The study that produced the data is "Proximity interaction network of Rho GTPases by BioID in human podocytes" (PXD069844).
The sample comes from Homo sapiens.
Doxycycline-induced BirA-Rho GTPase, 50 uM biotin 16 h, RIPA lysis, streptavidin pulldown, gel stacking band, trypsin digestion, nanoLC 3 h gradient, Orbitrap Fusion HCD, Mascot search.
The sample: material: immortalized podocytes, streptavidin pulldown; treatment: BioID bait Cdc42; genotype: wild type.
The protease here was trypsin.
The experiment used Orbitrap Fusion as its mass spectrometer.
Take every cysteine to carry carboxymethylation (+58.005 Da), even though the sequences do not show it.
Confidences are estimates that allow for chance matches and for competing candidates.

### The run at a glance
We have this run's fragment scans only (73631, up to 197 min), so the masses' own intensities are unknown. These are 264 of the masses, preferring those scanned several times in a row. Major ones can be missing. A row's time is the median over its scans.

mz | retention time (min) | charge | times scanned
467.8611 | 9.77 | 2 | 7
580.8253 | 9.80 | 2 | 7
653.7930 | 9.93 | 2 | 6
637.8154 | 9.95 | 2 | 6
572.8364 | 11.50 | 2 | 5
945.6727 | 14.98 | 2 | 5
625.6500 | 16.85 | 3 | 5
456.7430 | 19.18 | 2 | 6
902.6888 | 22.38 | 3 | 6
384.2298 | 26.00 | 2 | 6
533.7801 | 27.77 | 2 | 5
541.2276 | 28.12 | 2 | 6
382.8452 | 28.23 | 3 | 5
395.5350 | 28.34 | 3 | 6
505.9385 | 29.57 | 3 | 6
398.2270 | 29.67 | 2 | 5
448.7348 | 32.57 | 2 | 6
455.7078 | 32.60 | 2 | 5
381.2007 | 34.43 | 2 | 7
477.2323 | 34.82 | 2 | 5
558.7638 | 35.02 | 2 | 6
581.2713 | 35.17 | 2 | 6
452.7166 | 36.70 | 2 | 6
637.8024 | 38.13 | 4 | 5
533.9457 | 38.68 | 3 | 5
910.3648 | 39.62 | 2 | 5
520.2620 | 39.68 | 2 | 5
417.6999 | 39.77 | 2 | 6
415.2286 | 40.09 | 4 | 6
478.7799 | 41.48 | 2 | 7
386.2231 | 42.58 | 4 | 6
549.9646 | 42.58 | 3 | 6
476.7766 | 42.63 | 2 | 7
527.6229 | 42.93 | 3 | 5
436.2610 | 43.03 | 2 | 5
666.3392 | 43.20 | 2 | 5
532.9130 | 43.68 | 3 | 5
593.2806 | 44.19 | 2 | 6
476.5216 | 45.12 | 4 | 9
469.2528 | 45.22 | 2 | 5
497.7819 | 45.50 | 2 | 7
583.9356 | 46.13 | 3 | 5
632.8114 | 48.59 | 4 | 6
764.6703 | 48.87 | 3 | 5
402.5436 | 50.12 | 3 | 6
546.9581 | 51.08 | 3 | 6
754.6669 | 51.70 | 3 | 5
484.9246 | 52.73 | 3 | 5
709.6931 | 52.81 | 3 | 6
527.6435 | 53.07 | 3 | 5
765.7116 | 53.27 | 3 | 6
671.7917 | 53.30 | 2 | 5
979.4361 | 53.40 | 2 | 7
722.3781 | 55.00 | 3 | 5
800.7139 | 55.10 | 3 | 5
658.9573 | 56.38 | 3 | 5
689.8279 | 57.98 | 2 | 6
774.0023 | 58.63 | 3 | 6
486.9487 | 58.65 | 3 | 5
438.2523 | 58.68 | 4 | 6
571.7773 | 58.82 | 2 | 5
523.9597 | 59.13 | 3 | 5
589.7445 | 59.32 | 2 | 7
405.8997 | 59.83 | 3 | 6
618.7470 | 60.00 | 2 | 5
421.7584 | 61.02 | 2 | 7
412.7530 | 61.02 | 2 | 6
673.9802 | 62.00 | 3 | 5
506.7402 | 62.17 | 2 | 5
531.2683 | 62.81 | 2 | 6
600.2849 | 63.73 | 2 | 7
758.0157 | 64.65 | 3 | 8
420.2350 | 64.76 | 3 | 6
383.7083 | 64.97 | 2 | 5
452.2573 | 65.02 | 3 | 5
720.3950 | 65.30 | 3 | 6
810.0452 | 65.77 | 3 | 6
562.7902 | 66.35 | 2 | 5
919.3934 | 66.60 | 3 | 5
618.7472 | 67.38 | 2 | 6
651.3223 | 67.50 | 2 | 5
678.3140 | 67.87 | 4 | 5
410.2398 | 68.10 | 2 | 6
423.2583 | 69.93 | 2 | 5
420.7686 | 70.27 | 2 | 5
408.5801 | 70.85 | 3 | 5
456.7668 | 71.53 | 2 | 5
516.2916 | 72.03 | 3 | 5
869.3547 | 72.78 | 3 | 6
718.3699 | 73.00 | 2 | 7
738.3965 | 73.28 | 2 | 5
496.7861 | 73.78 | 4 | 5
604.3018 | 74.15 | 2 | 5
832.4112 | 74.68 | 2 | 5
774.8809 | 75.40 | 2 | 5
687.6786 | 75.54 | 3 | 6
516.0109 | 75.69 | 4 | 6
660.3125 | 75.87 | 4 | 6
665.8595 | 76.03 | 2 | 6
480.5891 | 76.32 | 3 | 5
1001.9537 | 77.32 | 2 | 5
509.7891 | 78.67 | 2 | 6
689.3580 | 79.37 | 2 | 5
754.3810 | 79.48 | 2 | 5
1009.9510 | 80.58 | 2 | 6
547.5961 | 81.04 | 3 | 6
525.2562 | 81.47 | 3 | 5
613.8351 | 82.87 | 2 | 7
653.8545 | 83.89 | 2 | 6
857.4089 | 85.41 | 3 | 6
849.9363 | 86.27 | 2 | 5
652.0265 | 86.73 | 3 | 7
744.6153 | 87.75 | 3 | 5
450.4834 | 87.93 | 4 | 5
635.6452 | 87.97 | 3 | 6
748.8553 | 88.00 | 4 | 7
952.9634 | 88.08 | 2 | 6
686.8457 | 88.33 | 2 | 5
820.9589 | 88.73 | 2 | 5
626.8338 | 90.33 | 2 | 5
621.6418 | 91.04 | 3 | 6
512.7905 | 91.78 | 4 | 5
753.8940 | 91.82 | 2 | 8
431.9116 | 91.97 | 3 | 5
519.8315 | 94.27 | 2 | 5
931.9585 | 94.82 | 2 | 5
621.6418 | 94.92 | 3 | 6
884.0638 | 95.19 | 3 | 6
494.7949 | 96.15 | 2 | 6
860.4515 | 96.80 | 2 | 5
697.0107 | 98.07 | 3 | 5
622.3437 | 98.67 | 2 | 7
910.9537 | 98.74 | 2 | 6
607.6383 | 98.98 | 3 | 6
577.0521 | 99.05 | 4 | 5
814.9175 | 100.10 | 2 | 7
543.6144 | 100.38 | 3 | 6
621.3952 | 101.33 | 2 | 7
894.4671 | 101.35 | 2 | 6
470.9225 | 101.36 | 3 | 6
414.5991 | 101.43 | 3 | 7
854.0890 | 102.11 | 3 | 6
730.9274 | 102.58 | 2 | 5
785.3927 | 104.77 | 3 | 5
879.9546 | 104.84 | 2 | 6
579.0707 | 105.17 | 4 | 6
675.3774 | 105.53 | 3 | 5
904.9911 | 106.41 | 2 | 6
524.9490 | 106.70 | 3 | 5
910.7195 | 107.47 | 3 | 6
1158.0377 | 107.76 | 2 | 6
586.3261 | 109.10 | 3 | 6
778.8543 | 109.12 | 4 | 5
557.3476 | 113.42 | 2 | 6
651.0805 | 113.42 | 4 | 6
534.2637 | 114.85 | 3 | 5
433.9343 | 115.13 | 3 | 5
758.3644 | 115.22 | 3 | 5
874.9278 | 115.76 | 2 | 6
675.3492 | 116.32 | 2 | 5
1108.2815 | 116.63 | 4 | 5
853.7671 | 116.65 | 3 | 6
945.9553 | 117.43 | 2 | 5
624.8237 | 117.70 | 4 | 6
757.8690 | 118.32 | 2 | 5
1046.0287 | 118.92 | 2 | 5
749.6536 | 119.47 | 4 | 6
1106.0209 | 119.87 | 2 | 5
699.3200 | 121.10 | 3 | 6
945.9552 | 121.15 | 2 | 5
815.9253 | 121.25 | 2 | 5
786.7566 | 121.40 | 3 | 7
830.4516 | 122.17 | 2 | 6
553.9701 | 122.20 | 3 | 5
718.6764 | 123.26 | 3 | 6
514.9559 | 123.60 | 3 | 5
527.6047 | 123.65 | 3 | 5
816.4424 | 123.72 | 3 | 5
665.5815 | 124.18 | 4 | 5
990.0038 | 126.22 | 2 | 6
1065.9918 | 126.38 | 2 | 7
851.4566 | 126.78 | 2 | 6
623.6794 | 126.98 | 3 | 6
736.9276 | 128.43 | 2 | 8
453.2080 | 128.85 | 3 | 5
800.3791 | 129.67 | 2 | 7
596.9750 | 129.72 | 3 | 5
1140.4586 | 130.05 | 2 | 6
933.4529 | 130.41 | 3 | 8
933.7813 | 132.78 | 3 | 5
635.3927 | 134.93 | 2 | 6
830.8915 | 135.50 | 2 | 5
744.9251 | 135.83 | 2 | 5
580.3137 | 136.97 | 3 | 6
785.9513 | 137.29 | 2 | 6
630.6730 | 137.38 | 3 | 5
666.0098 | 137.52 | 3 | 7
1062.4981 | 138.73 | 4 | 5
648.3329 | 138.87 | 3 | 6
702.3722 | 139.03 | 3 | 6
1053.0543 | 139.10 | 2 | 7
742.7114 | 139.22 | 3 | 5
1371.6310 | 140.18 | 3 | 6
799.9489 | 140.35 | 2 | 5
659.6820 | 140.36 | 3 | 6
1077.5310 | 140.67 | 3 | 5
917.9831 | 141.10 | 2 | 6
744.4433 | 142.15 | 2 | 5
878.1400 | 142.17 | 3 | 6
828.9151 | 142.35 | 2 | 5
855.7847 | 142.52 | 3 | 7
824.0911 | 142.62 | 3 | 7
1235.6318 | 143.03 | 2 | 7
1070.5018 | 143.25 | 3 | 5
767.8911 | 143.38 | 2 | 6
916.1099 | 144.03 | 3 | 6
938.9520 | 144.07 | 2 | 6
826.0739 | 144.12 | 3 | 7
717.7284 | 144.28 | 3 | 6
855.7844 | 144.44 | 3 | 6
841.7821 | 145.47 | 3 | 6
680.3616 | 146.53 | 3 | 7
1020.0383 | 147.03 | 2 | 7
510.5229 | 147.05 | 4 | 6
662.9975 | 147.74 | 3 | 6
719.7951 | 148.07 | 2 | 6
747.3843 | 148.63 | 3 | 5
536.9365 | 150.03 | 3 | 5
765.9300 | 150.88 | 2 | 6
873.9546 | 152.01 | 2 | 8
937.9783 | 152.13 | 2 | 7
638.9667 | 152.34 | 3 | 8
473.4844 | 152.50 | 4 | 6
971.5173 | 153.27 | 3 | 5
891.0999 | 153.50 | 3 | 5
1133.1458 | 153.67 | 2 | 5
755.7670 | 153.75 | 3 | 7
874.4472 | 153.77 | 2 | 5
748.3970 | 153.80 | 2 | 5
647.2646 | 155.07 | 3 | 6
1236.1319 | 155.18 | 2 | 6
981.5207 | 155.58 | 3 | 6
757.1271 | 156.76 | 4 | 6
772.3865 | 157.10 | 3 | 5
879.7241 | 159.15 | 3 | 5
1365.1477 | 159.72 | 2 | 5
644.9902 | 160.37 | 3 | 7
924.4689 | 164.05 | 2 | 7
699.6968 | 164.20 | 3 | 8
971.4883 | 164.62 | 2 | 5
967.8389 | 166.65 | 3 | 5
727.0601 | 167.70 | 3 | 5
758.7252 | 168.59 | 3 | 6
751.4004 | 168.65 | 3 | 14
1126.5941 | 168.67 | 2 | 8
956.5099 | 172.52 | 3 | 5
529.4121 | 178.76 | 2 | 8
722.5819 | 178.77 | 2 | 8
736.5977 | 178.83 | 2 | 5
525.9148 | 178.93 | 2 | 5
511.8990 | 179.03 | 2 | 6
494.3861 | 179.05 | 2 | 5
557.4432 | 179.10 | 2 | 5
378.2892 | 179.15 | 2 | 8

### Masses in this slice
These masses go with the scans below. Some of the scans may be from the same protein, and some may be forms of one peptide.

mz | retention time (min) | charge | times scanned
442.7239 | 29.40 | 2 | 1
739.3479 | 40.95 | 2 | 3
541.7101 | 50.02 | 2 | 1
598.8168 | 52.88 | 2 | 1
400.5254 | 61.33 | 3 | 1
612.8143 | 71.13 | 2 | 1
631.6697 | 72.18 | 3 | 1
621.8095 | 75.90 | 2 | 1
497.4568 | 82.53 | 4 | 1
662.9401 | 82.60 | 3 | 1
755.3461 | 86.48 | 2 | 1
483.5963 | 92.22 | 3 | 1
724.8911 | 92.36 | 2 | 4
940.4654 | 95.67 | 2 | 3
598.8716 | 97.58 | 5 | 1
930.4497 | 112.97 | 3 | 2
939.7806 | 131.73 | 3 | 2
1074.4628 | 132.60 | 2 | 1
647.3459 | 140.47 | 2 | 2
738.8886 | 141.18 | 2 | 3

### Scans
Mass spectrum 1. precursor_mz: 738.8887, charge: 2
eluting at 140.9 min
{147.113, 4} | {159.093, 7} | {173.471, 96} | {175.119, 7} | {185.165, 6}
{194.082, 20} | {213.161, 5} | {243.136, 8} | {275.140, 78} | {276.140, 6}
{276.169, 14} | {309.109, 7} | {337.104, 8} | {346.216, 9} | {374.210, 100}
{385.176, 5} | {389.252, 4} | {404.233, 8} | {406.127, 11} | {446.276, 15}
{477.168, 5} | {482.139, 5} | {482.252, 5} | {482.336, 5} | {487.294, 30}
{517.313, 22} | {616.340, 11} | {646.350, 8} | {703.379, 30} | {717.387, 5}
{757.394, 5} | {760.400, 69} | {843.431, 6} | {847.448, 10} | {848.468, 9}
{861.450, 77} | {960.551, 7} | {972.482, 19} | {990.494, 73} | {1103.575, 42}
Putative IDs:
  [Formyl]-FVVLETGGEAGITR, probability 85%
Source protein: Zinc finger CCCH-type antiviral protein 1 (ZC3HAV1, Q7Z2W4)
Ions assigned:
y1: 175.119
VL-CO internal: 185.165
VL internal: 213.161
LE internal: 243.136
b2: 275.140
y2: 276.169
a3: 346.216
b3: 374.210
y3: 389.252
y4: 446.276
b4: 487.294
y5: 517.313
b5: 616.340
y6: 646.350
y7: 703.379
b6: 717.387
y8: 760.400
y9-H2O: 843.431
y9: 861.450
y10-H2O: 972.482
y10: 990.494
y11: 1103.575

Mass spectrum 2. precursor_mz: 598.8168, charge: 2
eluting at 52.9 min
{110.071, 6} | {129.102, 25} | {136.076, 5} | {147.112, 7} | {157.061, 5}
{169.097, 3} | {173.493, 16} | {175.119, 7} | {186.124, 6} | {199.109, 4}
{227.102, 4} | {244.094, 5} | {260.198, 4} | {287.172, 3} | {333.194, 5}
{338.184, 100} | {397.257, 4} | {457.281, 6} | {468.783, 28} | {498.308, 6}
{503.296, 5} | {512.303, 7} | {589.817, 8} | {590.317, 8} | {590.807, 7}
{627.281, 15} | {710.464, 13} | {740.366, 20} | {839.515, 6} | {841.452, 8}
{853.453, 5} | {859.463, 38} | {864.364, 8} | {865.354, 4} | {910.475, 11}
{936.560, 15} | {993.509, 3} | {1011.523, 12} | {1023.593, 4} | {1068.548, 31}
Putative IDs:
  KGTGLLSSDYR, probability 99%
Source protein: Zinc finger CCCH-type antiviral protein 1 (ZC3HAV1, Q7Z2W4)
Ions assigned:
Imm-Y: 136.076
b2-NH3: 169.097
y1: 175.119
b2: 186.124
b3: 287.172
y2: 338.184
b5: 457.281
prec-H2O²⁺: 589.817
prec-NH3²⁺: 590.317
y5: 627.281
y6: 740.366
b9-H2O: 841.452
y7: 853.453
b9: 859.463
y8: 910.475
y9-H2O: 993.509
y9: 1011.523
y10: 1068.548
Another precursor seems to contribute: SSSPELVTHLK (2+), giving y2 260.198, y3 397.257, y4 498.308, y6 710.464, y8 936.560, y9 1023.593

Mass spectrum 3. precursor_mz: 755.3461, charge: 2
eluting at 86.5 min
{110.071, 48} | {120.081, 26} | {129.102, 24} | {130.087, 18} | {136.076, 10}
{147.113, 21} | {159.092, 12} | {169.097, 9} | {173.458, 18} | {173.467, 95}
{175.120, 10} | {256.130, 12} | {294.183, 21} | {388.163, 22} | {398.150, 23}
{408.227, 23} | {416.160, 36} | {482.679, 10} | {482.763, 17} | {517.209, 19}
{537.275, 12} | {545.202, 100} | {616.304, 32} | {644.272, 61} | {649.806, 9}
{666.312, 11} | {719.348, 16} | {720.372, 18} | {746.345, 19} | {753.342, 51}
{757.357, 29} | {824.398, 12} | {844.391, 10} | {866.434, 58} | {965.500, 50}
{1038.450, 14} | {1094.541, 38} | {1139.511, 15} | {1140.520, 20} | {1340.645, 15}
Putative IDs:
  [Formyl]-YSHEVLSEENFK, probability 85%
Source protein: Zinc finger CCCH-type antiviral protein 1 (ZC3HAV1, Q7Z2W4)
Ions assigned:
Imm-H: 110.071
Imm-F: 120.081
y1-H2O: 129.102
y1-NH3: 130.087
Imm-Y: 136.076
y1: 147.113
y2: 294.183
a3: 388.163
b3-H2O: 398.150
y3: 408.227
b3: 416.160
a4: 517.209
y4: 537.275
b4: 545.202
y10²⁺: 616.304
b5: 644.272
y5: 666.312
prec-H2O²⁺: 746.345
y6: 753.342
b6: 757.357
b7: 844.391
y7: 866.434
y8: 965.500
y9: 1094.541

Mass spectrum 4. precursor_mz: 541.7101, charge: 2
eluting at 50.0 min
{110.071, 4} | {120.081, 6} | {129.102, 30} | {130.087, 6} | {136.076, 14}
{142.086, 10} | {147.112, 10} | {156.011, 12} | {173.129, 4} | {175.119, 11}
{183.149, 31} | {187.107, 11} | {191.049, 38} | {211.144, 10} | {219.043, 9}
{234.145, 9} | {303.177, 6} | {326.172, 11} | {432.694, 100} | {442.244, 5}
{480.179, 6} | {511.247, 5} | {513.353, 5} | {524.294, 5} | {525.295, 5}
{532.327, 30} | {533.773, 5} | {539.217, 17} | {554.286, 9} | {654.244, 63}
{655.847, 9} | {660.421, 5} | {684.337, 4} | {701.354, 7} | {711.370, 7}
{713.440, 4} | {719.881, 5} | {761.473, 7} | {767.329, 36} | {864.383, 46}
Putative IDs:
  GCPLN[Deamidated]GSCSK, probability 99%
Source protein: Zinc finger CCCH-type antiviral protein 1 (ZC3HAV1, Q7Z2W4)
Ions assigned:
y1-H2O: 129.102
y1-NH3: 130.087
y1: 147.112
PL-CO internal: 183.149
a2: 191.049
PL internal: 211.144
b2: 219.043
y2: 234.145
PLN[Deamidated] internal: 326.172
y8²⁺: 432.694
y5: 539.217
y6: 654.244
y7: 767.329
y8: 864.383

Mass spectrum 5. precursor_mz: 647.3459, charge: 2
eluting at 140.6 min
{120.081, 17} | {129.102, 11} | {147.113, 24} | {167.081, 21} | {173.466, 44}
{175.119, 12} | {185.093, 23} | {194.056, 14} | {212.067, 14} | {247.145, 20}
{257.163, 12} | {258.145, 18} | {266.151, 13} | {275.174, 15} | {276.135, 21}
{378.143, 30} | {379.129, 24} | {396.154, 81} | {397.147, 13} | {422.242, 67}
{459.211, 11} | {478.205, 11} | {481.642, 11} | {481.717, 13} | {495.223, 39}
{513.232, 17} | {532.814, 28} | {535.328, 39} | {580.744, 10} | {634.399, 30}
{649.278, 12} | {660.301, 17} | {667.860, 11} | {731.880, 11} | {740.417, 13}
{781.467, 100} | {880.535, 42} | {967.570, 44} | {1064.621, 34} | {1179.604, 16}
Putative IDs:
  [Formyl]-SNPSVFVIFQK, probability 90%
Source protein: Zinc finger CCCH-type antiviral protein 1 (ZC3HAV1, Q7Z2W4)
Ions assigned:
Imm-F: 120.081
y1-H2O: 129.102
y1: 147.113
PS-H2O internal: 167.081
PS internal: 185.093
b2-H2O: 212.067
VF internal: 247.145
y2-H2O: 257.163
y2-NH3: 258.145
y2: 275.174
FQ internal: 276.135
b4-H2O: 396.154
y3: 422.242
b5-H2O: 495.223
b5: 513.232
y9²⁺: 532.814
y4: 535.328
y5: 634.399
b6: 660.301
y6: 781.467
y7: 880.535
y8: 967.570
y9: 1064.621

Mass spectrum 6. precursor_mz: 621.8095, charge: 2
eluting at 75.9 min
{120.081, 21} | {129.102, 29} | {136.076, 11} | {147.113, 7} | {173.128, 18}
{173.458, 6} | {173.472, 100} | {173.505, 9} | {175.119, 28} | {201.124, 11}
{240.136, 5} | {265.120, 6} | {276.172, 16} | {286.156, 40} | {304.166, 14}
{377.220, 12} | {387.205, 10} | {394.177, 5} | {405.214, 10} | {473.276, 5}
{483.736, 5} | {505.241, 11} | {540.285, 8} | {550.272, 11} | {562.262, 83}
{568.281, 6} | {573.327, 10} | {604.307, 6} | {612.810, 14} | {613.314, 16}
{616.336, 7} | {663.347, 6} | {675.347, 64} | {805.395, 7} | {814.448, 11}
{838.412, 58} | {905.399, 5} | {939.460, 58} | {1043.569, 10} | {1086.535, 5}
Putative IDs:
  [Formyl]-KFTYLGSQDR, probability 45%
  K[Formyl]FTYLGSQDR, probability 40%
These differ only in where the modification sits.
Source protein: Zinc finger CCCH-type antiviral protein 1 (ZC3HAV1, Q7Z2W4)
Ions assigned for the leading candidate:
Imm-F: 120.081
a1: 129.102
Imm-Y: 136.076
y1: 175.119
TY internal: 265.120
a2: 276.172
b2-H2O: 286.156
b2: 304.166
a3: 377.220
b3-H2O: 387.205
b3: 405.214
y4: 505.241
a4: 540.285
b4-H2O: 550.272
y5: 562.262
b4: 568.281
prec-H2O²⁺: 612.810
prec-H2O²⁺ 13C: 613.314
b5-H2O: 663.347
y6: 675.347
y7: 838.412
y8: 939.460
y9: 1086.535

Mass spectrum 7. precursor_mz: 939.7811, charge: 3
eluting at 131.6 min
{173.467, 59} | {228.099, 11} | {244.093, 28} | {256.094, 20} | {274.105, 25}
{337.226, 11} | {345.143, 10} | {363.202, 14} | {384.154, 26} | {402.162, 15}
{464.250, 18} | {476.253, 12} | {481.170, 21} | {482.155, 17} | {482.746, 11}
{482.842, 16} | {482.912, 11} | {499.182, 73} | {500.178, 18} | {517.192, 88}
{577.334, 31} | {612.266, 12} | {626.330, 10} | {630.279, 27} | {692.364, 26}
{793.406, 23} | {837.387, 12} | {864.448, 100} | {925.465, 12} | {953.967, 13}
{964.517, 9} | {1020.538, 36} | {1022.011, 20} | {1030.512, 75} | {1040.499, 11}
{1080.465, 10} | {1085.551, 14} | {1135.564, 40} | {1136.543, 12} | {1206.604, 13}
Putative IDs:
  [Formyl]-SGTQDIQPGPLFNNNADGVATDITSTR, probability 90%
Source protein: Zinc finger CCCH-type antiviral protein 1 (ZC3HAV1, Q7Z2W4)
Ions assigned:
QD internal: 244.093
b3-H2O: 256.094
b3: 274.105
TQD internal: 345.143
y3: 363.202
b4-H2O: 384.154
b4: 402.162
y4: 464.250
b5-H2O: 499.182
b5: 517.192
y5: 577.334
b6-H2O: 612.266
PGPLFN internal: 626.330
b6: 630.279
y6: 692.364
y7: 793.406
b8-H2O: 837.387
y8: 864.448
y10: 1020.538
y20²⁺: 1030.512
y11: 1135.564
y12: 1206.604

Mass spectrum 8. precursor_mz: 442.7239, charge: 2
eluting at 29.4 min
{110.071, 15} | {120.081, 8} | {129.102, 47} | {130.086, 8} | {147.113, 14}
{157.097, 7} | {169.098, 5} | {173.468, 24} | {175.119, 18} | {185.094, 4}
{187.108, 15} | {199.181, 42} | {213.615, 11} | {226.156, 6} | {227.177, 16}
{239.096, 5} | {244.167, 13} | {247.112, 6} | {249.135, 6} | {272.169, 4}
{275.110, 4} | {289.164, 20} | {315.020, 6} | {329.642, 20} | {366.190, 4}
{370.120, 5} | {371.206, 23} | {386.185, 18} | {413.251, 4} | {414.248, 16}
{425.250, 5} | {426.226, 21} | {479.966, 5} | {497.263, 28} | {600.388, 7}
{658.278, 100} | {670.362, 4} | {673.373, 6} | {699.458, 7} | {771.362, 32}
Putative IDs:
  ILCAHGGR, probability 99%
Source protein: Zinc finger CCCH-type antiviral protein 1 (ZC3HAV1, Q7Z2W4)
Ions assigned:
Imm-H: 110.071
y1: 175.119
a2: 199.181
y4²⁺: 213.615
b2: 227.177
LC-CO internal: 247.112
y5²⁺: 249.135
LC internal: 275.110
y3: 289.164
y6²⁺: 329.642
CAH internal: 370.120
y7²⁺: 386.185
y4: 426.226
y5: 497.263
y6: 658.278
y7: 771.362

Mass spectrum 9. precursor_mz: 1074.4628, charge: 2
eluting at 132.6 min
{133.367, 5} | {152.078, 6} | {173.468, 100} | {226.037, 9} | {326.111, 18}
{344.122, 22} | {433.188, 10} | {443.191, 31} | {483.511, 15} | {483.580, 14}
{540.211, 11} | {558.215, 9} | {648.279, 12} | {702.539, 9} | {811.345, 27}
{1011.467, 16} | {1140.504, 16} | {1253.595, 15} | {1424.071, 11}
Putative IDs:
  [Formyl]-NSNVDSSYLESLYQSCPR, probability 90%
Source protein: Zinc finger CCCH-type antiviral protein 1 (ZC3HAV1, Q7Z2W4)
Ions assigned:
b3-H2O: 326.111
b3: 344.122
y3: 433.188
b4: 443.191
b5-H2O: 540.211
b5: 558.215
y5: 648.279
y6: 811.345
y8: 1011.467
y9: 1140.504
y10: 1253.595

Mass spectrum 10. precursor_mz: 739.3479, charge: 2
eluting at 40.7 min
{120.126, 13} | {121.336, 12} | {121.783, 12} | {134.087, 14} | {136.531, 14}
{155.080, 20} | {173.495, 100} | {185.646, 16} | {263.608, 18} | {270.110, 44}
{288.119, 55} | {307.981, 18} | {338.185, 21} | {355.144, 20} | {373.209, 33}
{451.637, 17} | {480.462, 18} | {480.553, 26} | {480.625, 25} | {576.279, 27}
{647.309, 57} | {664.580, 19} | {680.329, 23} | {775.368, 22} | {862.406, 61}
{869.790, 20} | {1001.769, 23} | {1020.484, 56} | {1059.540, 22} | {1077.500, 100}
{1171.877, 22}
Putative IDs:
  ATDLGGTSQAGTS[Formyl]QR, probability 65%
  ATDLGGTSQAGT[Formyl]SQR, probability 25%
These differ only in where the modification sits.
Source protein: Zinc finger CCCH-type antiviral protein 1 (ZC3HAV1, Q7Z2W4)
Ions assigned for the leading candidate:
b2-H2O: 155.080
b3-H2O: 270.110
b3: 288.119
y5: 576.279
y6: 647.309
y7: 775.368
y8: 862.406
y10: 1020.484
y11: 1077.500

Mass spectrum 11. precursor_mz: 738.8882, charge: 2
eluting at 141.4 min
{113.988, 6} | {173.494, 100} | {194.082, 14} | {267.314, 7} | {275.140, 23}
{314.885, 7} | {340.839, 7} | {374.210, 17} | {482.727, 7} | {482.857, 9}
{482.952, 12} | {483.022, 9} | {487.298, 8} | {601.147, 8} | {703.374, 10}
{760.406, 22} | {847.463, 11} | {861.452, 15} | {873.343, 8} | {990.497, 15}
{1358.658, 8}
Putative IDs:
  [Formyl]-FVVLETGGEAGITR, probability 40%
Source protein: Zinc finger CCCH-type antiviral protein 1 (ZC3HAV1, Q7Z2W4), if the peptide is right
Ions assigned:
b2: 275.140
b3: 374.210
b4: 487.298
y7: 703.374
y8: 760.406
y9: 861.452
y10: 990.497

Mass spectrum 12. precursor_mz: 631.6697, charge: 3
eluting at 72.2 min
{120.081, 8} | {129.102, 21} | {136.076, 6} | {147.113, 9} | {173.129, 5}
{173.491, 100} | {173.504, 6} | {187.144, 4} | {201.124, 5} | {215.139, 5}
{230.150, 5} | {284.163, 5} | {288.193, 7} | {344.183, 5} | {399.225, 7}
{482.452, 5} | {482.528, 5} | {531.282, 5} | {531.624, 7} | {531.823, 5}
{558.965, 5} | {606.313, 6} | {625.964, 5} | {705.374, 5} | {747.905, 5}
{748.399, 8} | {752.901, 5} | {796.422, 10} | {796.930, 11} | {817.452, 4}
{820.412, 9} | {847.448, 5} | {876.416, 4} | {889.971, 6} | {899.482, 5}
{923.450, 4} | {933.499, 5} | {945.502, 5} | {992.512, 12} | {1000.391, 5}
Putative IDs:
  LSTPSSVTKPANS[Formyl]VFTTK, probability 25%
  LSTPSSVTKPANSVFT[Formyl]TK, probability 10%
These differ only in where the modification sits.
Source protein: Zinc finger CCCH-type antiviral protein 1 (ZC3HAV1, Q7Z2W4), if the peptide is right
Ions assigned for the leading candidate:
Imm-F: 120.081
y1-H2O: 129.102
y1: 147.113
a2: 173.129
b2: 201.124
y2-H2O: 230.150
b3-H2O: 284.163
b4: 399.225
y15³⁺: 531.282
y14²⁺: 747.905
y15²⁺: 796.422
y15²⁺ 13C: 796.930
y9: 992.512

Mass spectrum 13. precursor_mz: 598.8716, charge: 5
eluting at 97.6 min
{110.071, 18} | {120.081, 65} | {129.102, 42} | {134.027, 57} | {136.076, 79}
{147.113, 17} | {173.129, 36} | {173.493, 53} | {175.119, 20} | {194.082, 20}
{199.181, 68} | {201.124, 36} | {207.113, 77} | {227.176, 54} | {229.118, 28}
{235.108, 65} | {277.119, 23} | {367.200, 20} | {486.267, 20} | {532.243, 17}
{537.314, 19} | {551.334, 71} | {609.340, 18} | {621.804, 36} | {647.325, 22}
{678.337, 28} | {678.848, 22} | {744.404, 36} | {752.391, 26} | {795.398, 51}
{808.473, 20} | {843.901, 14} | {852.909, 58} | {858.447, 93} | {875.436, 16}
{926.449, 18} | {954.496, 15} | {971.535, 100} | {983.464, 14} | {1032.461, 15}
Putative IDs:
  AYVESICSNNFDSFLHETHENKYGK, probability 90%
Source protein: Zinc finger CCCH-type antiviral protein 1 (ZC3HAV1, Q7Z2W4)
Ions assigned:
Imm-H: 110.071
Imm-F: 120.081
y1-H2O: 129.102
Imm-Y: 136.076
y1: 147.113
SI-CO internal: 173.129
SI internal: 201.124
a2: 207.113
VE internal: 229.118
b2: 235.108
y3: 367.200
b5-H2O: 532.243
y5: 609.340
y10²⁺: 621.804
y11²⁺: 678.337
y13²⁺: 795.398
y14-H2O²⁺: 843.901
y14²⁺: 852.909
y7: 875.436
y15²⁺: 926.449
y16²⁺: 983.464

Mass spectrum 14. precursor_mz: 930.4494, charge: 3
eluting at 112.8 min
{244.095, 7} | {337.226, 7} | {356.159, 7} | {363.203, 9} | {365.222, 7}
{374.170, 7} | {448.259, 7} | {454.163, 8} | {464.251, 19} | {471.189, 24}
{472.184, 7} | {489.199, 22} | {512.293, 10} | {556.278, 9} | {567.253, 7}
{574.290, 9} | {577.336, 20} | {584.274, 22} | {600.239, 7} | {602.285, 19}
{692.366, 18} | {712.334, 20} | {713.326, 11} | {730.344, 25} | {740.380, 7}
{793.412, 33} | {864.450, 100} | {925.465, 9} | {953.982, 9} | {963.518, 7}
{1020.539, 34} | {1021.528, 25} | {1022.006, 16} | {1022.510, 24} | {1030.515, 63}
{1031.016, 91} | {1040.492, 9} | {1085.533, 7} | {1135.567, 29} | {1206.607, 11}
Relative to scan 7, this peptide measures about 28.00 Da lighter. The peaks in common include that scan's y5, y6, y7, y8, y10, y11, y12 and y20²⁺. Shifted by that mass: scan 7's b4 to 374.170, b5 to 489.199, b6 to 602.285.
Putative IDs:
  SGTQDIQPGPLFNNNADGVATDITSTR, probability 99%
Source protein: Zinc finger CCCH-type antiviral protein 1 (ZC3HAV1, Q7Z2W4)
Ions assigned:
QD internal: 244.095
b4-H2O: 356.159
y3: 363.203
PGPL internal: 365.222
b4: 374.170
y4: 464.251
b5-H2O: 471.189
b5: 489.199
PGPLF internal: 512.293
a6: 574.290
y5: 577.336
b6-H2O: 584.274
b6: 602.285
y6: 692.366
b7-H2O: 712.334
b7: 730.344
y7: 793.412
y8: 864.450
y9: 963.518
y10: 1020.539
y20-NH3²⁺: 1022.006
y20-NH3²⁺ 13C: 1022.510
y20²⁺: 1030.515
y20²⁺ 13C: 1031.016
y21-H2O²⁺: 1085.533
y11: 1135.567
y12: 1206.607

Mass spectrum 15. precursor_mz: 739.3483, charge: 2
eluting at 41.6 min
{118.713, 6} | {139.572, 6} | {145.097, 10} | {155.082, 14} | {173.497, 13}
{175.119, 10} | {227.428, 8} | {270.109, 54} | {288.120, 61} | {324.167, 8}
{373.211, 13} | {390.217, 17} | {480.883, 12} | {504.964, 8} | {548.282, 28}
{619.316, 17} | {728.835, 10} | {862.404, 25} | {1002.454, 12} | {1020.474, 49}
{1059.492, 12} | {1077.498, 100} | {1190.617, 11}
Putative IDs:
  ATDLGGTS[Formyl]QAGTSQR, probability 85%
Source protein: Zinc finger CCCH-type antiviral protein 1 (ZC3HAV1, Q7Z2W4)
Ions assigned:
a2: 145.097
b2-H2O: 155.082
y1: 175.119
b3-H2O: 270.109
b3: 288.120
y5: 548.282
y6: 619.316
y8: 862.404
y10-H2O: 1002.454
y10: 1020.474
y11-H2O: 1059.492
y11: 1077.498

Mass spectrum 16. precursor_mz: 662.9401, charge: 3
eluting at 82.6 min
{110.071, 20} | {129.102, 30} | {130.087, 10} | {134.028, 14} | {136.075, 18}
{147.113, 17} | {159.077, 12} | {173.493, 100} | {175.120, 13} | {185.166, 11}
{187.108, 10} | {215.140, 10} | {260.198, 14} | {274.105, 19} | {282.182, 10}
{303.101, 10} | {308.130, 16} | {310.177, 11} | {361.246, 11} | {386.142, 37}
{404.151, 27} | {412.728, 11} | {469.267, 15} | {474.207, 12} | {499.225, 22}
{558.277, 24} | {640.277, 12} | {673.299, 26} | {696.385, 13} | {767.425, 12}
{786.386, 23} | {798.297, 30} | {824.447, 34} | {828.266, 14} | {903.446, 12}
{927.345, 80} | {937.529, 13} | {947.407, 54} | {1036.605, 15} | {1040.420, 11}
Putative IDs:
  VDDHDSEEICLDHLCK, probability 99%
Source protein: Zinc finger CCCH-type antiviral protein 1 (ZC3HAV1, Q7Z2W4)
Ions assigned:
Imm-H: 110.071
y1-H2O: 129.102
y1-NH3: 130.087
y1: 147.113
a2: 187.108
y2: 308.130
EIC-H2O internal: 386.142
EIC internal: 404.151
y7²⁺: 474.207
y4: 558.277
y5: 673.299
y6: 786.386
b7: 798.297
b8: 927.345
y7: 947.407
b9: 1040.420

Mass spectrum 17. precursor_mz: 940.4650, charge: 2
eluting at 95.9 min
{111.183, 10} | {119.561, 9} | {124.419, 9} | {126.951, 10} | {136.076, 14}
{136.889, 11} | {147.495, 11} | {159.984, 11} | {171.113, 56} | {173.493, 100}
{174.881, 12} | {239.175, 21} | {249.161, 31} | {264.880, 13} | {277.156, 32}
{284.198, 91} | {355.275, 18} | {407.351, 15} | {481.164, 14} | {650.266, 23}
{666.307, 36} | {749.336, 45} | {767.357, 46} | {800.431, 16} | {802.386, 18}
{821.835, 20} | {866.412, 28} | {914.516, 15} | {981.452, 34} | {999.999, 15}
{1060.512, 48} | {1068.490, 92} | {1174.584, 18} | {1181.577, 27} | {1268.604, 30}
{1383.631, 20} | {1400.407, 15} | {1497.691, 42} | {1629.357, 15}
Putative IDs:
  VALVNDSLSDVTS[Formyl]TTSSR, probability 25%
  VALVNDSLSDVTSTTS[Formyl]SR, probability 25%
  VALVNDSLSDVTSTTSS[Formyl]R, probability 25%
  VALVNDSLSDVTST[Formyl]TSSR, probability 10%
These differ only in where the modification sits.
Source protein: Zinc finger CCCH-type antiviral protein 1 (ZC3HAV1, Q7Z2W4), if the peptide is right
Ions assigned for the leading candidate:
b2: 171.113
b3: 284.198
y6: 666.307
y14²⁺: 749.336
y7: 767.357
y8: 866.412
y9: 981.452
y10: 1068.490
y11: 1181.577
y12: 1268.604
y13: 1383.631
y14: 1497.691

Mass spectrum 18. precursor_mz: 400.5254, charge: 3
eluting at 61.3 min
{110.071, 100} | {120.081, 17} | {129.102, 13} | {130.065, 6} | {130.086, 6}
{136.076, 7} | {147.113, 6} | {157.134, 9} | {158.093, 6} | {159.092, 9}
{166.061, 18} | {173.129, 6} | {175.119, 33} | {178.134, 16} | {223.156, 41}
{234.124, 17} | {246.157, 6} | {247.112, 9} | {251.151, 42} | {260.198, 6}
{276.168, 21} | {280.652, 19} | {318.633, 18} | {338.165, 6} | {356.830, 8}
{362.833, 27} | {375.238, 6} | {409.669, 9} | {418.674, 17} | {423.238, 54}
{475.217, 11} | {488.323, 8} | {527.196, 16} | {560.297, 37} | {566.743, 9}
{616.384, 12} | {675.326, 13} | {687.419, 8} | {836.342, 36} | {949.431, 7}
Putative IDs:
  LHICDHFTR, probability 99%
Source protein: Zinc finger CCCH-type antiviral protein 1 (ZC3HAV1, Q7Z2W4)
Ions assigned:
Imm-H: 110.071
Imm-F: 120.081
y1-NH3: 158.093
y1: 175.119
a2: 223.156
b2: 251.151
y2: 276.168
y4²⁺: 280.652
y5²⁺: 338.165
y8³⁺: 362.833
y6-H2O²⁺: 409.669
y6²⁺: 418.674
y3: 423.238
y7²⁺: 475.217
HICD internal: 527.196
y4: 560.297
y5: 675.326
y6: 836.342
y7: 949.431

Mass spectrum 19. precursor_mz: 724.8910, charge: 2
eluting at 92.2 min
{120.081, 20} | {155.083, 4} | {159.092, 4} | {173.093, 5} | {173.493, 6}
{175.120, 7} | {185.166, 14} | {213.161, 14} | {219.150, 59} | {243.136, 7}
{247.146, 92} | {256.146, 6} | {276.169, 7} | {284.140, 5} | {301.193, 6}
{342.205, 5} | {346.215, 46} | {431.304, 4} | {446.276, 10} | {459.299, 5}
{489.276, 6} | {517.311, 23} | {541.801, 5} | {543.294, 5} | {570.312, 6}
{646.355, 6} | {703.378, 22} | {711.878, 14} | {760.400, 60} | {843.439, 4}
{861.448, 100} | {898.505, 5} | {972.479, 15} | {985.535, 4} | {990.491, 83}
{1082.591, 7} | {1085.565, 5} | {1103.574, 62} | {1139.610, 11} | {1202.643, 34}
Against scan 1, the neutral mass is about 28.00 Da lighter. Shared peaks include that scan's y4, y5, y6, y7, y8, y9, y10 and y11. Shifted by that mass: that scan's b2 to 247.146, b3 to 346.215, b4 to 459.299.
Putative IDs:
  FVVLETGGEAGITR, probability 99%
Source protein: Zinc finger CCCH-type antiviral protein 1 (ZC3HAV1, Q7Z2W4)
Ions assigned:
Imm-F: 120.081
y1: 175.120
VL-CO internal: 185.166
VL internal: 213.161
a2: 219.150
LE internal: 243.136
b2: 247.146
y2: 276.169
VLE internal: 342.205
b3: 346.215
a4: 431.304
y4: 446.276
b4: 459.299
y5: 517.311
y6: 646.355
y7: 703.378
y8: 760.400
y9-H2O: 843.439
y9: 861.448
y10-H2O: 972.479
y10: 990.491
y11-H2O: 1085.565
y11: 1103.574
y12: 1202.643

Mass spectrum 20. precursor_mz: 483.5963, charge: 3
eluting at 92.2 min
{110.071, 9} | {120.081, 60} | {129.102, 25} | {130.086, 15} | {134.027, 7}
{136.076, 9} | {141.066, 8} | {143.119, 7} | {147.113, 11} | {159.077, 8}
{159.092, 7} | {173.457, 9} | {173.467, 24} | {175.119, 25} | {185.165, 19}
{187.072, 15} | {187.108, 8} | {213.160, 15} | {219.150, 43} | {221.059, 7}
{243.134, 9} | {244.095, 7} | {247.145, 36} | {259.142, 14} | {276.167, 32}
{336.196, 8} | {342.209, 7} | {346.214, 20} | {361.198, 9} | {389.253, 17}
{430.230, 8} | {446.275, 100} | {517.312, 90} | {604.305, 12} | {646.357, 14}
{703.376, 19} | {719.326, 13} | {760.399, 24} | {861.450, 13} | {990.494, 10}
The same neutral mass as scan 19, at another charge and at about the same time. Recurring here: scan 19's y2, y4, y5, y6, y7, y8, y9 and y10.
Putative IDs:
  FVVLETGGEAGITR, probability 99%
Source protein: Zinc finger CCCH-type antiviral protein 1 (ZC3HAV1, Q7Z2W4)
Ions assigned:
Imm-F: 120.081
TG-H2O internal: 141.066
TG internal: 159.077
y1: 175.119
VL-CO internal: 185.165
GE internal: 187.072
VL internal: 213.160
a2: 219.150
LE internal: 243.134
GGE internal: 244.095
b2: 247.145
y2-NH3: 259.142
y2: 276.167
b3: 346.214
y3: 389.253
y4: 446.275
y5: 517.312
y6: 646.357
y7: 703.376
y8: 760.399
y9: 861.450
y10: 990.494

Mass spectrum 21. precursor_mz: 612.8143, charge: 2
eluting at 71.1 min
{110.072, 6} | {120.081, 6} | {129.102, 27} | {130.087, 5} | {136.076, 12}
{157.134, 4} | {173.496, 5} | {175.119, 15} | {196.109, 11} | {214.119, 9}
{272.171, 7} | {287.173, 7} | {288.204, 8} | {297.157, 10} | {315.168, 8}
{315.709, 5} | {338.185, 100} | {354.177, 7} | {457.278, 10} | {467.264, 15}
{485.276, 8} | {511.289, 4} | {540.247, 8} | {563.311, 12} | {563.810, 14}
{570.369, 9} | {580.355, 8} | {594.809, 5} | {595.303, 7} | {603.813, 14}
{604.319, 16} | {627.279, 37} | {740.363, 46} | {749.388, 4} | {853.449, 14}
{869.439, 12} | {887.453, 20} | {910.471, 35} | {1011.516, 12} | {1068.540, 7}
Against scan 2, this peptide measures about 28.00 Da heavier. Shared peaks include that scan's y1, y2, y5, y6, y7, y8, y9 and y10. Shifted by that mass: scan 2's b2 to 214.119, b3 to 315.168, b5 to 485.276, b9 to 887.453.
Putative IDs:
  [Formyl]-KGTGLLSSDYR, probability 90%
Source protein: Zinc finger CCCH-type antiviral protein 1 (ZC3HAV1, Q7Z2W4)
Ions assigned:
a1: 129.102
Imm-Y: 136.076
y1: 175.119
b2-H2O: 196.109
b2: 214.119
a3: 287.173
b3-H2O: 297.157
b3: 315.168
y2: 338.185
b4-H2O: 354.177
a5: 457.278
b5-H2O: 467.264
b5: 485.276
y4: 540.247
b6-H2O: 580.355
prec-H2O²⁺: 603.813
prec-H2O²⁺ 13C: 604.319
y5: 627.279
y6: 740.363
y7: 853.449
b9-H2O: 869.439
b9: 887.453
y8: 910.471
y9: 1011.516
y10: 1068.540

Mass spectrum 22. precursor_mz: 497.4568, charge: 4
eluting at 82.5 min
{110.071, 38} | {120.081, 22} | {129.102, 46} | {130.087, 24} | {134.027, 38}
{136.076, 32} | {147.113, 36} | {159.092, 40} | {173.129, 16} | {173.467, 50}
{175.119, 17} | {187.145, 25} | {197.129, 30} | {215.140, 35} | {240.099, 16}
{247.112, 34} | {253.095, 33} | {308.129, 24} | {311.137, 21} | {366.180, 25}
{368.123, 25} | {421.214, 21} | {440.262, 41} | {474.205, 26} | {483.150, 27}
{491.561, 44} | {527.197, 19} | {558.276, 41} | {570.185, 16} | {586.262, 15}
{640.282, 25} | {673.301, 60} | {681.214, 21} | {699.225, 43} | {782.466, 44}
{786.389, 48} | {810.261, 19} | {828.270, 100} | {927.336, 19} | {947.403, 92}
Same neutral mass as scan 16, at another charge and at about the same time. Shared peaks include that scan's b8, y1, y2, y4, y5, y6, y7 and y7²⁺.
Putative IDs:
  VDDHDSEEICLDHLCK, probability 99%
Source protein: Zinc finger CCCH-type antiviral protein 1 (ZC3HAV1, Q7Z2W4)
Ions assigned:
Imm-H: 110.071
y1-H2O: 129.102
y1-NH3: 130.087
y1: 147.113
y2: 308.129
LDH internal: 366.180
DDH internal: 368.123
y3: 421.214
y7²⁺: 474.205
DDHD internal: 483.150
CLDH internal: 527.197
y4: 558.276
y9-H2O²⁺: 586.262
y5: 673.301
y6: 786.389
b8: 927.336
y7: 947.403

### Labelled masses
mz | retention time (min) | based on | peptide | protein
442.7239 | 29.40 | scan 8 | ILCAHGGR | ZC3HAV1
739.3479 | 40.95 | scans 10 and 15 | ATDLGGTS[Formyl]QAGTSQR | ZC3HAV1
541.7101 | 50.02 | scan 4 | GCPLN[Deamidated]GSCSK | ZC3HAV1
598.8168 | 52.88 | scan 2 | KGTGLLSSDYR | ZC3HAV1
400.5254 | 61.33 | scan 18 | LHICDHFTR | ZC3HAV1
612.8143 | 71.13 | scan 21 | [Formyl]-KGTGLLSSDYR | ZC3HAV1
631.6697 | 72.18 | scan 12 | LSTPSSVTKPANS[Formyl]VFTTK (only a guess) | ZC3HAV1, if the peptide is right
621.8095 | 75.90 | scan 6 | [Formyl]-KFTYLGSQDR (site uncertain) | ZC3HAV1
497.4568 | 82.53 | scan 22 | VDDHDSEEICLDHLCK | ZC3HAV1
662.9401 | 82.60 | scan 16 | VDDHDSEEICLDHLCK | ZC3HAV1
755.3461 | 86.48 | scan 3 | [Formyl]-YSHEVLSEENFK | ZC3HAV1
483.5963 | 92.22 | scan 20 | FVVLETGGEAGITR | ZC3HAV1
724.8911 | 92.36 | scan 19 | FVVLETGGEAGITR | ZC3HAV1
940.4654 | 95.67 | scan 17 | VALVNDSLSDVTS[Formyl]TTSSR (only a guess) | ZC3HAV1, if the peptide is right
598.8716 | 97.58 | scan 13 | AYVESICSNNFDSFLHETHENKYGK | ZC3HAV1
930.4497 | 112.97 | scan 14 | SGTQDIQPGPLFNNNADGVATDITSTR | ZC3HAV1
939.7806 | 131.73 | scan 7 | [Formyl]-SGTQDIQPGPLFNNNADGVATDITSTR | ZC3HAV1
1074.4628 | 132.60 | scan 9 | [Formyl]-NSNVDSSYLESLYQSCPR | ZC3HAV1
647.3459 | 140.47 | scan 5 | [Formyl]-SNPSVFVIFQK | ZC3HAV1
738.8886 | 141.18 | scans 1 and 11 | [Formyl]-FVVLETGGEAGITR | ZC3HAV1

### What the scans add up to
- Scans 1, 2, 3, 4, 5, 6, 7, 8, 9, 10, 13, 14, 15, 16, 18, 19, 20, 21 and 22: 13 peptides of Zinc finger CCCH-type antiviral protein 1 (ZC3HAV1, Q7Z2W4). These scans cover residues 13-20, 49-62, 108-119, 171-179, 296-305, 315-329, 401-411, 417-443, 504-529, 630-647, 792-816 and 872-882 of its 902 residues. Scans 11, 12 and 17 may belong here too.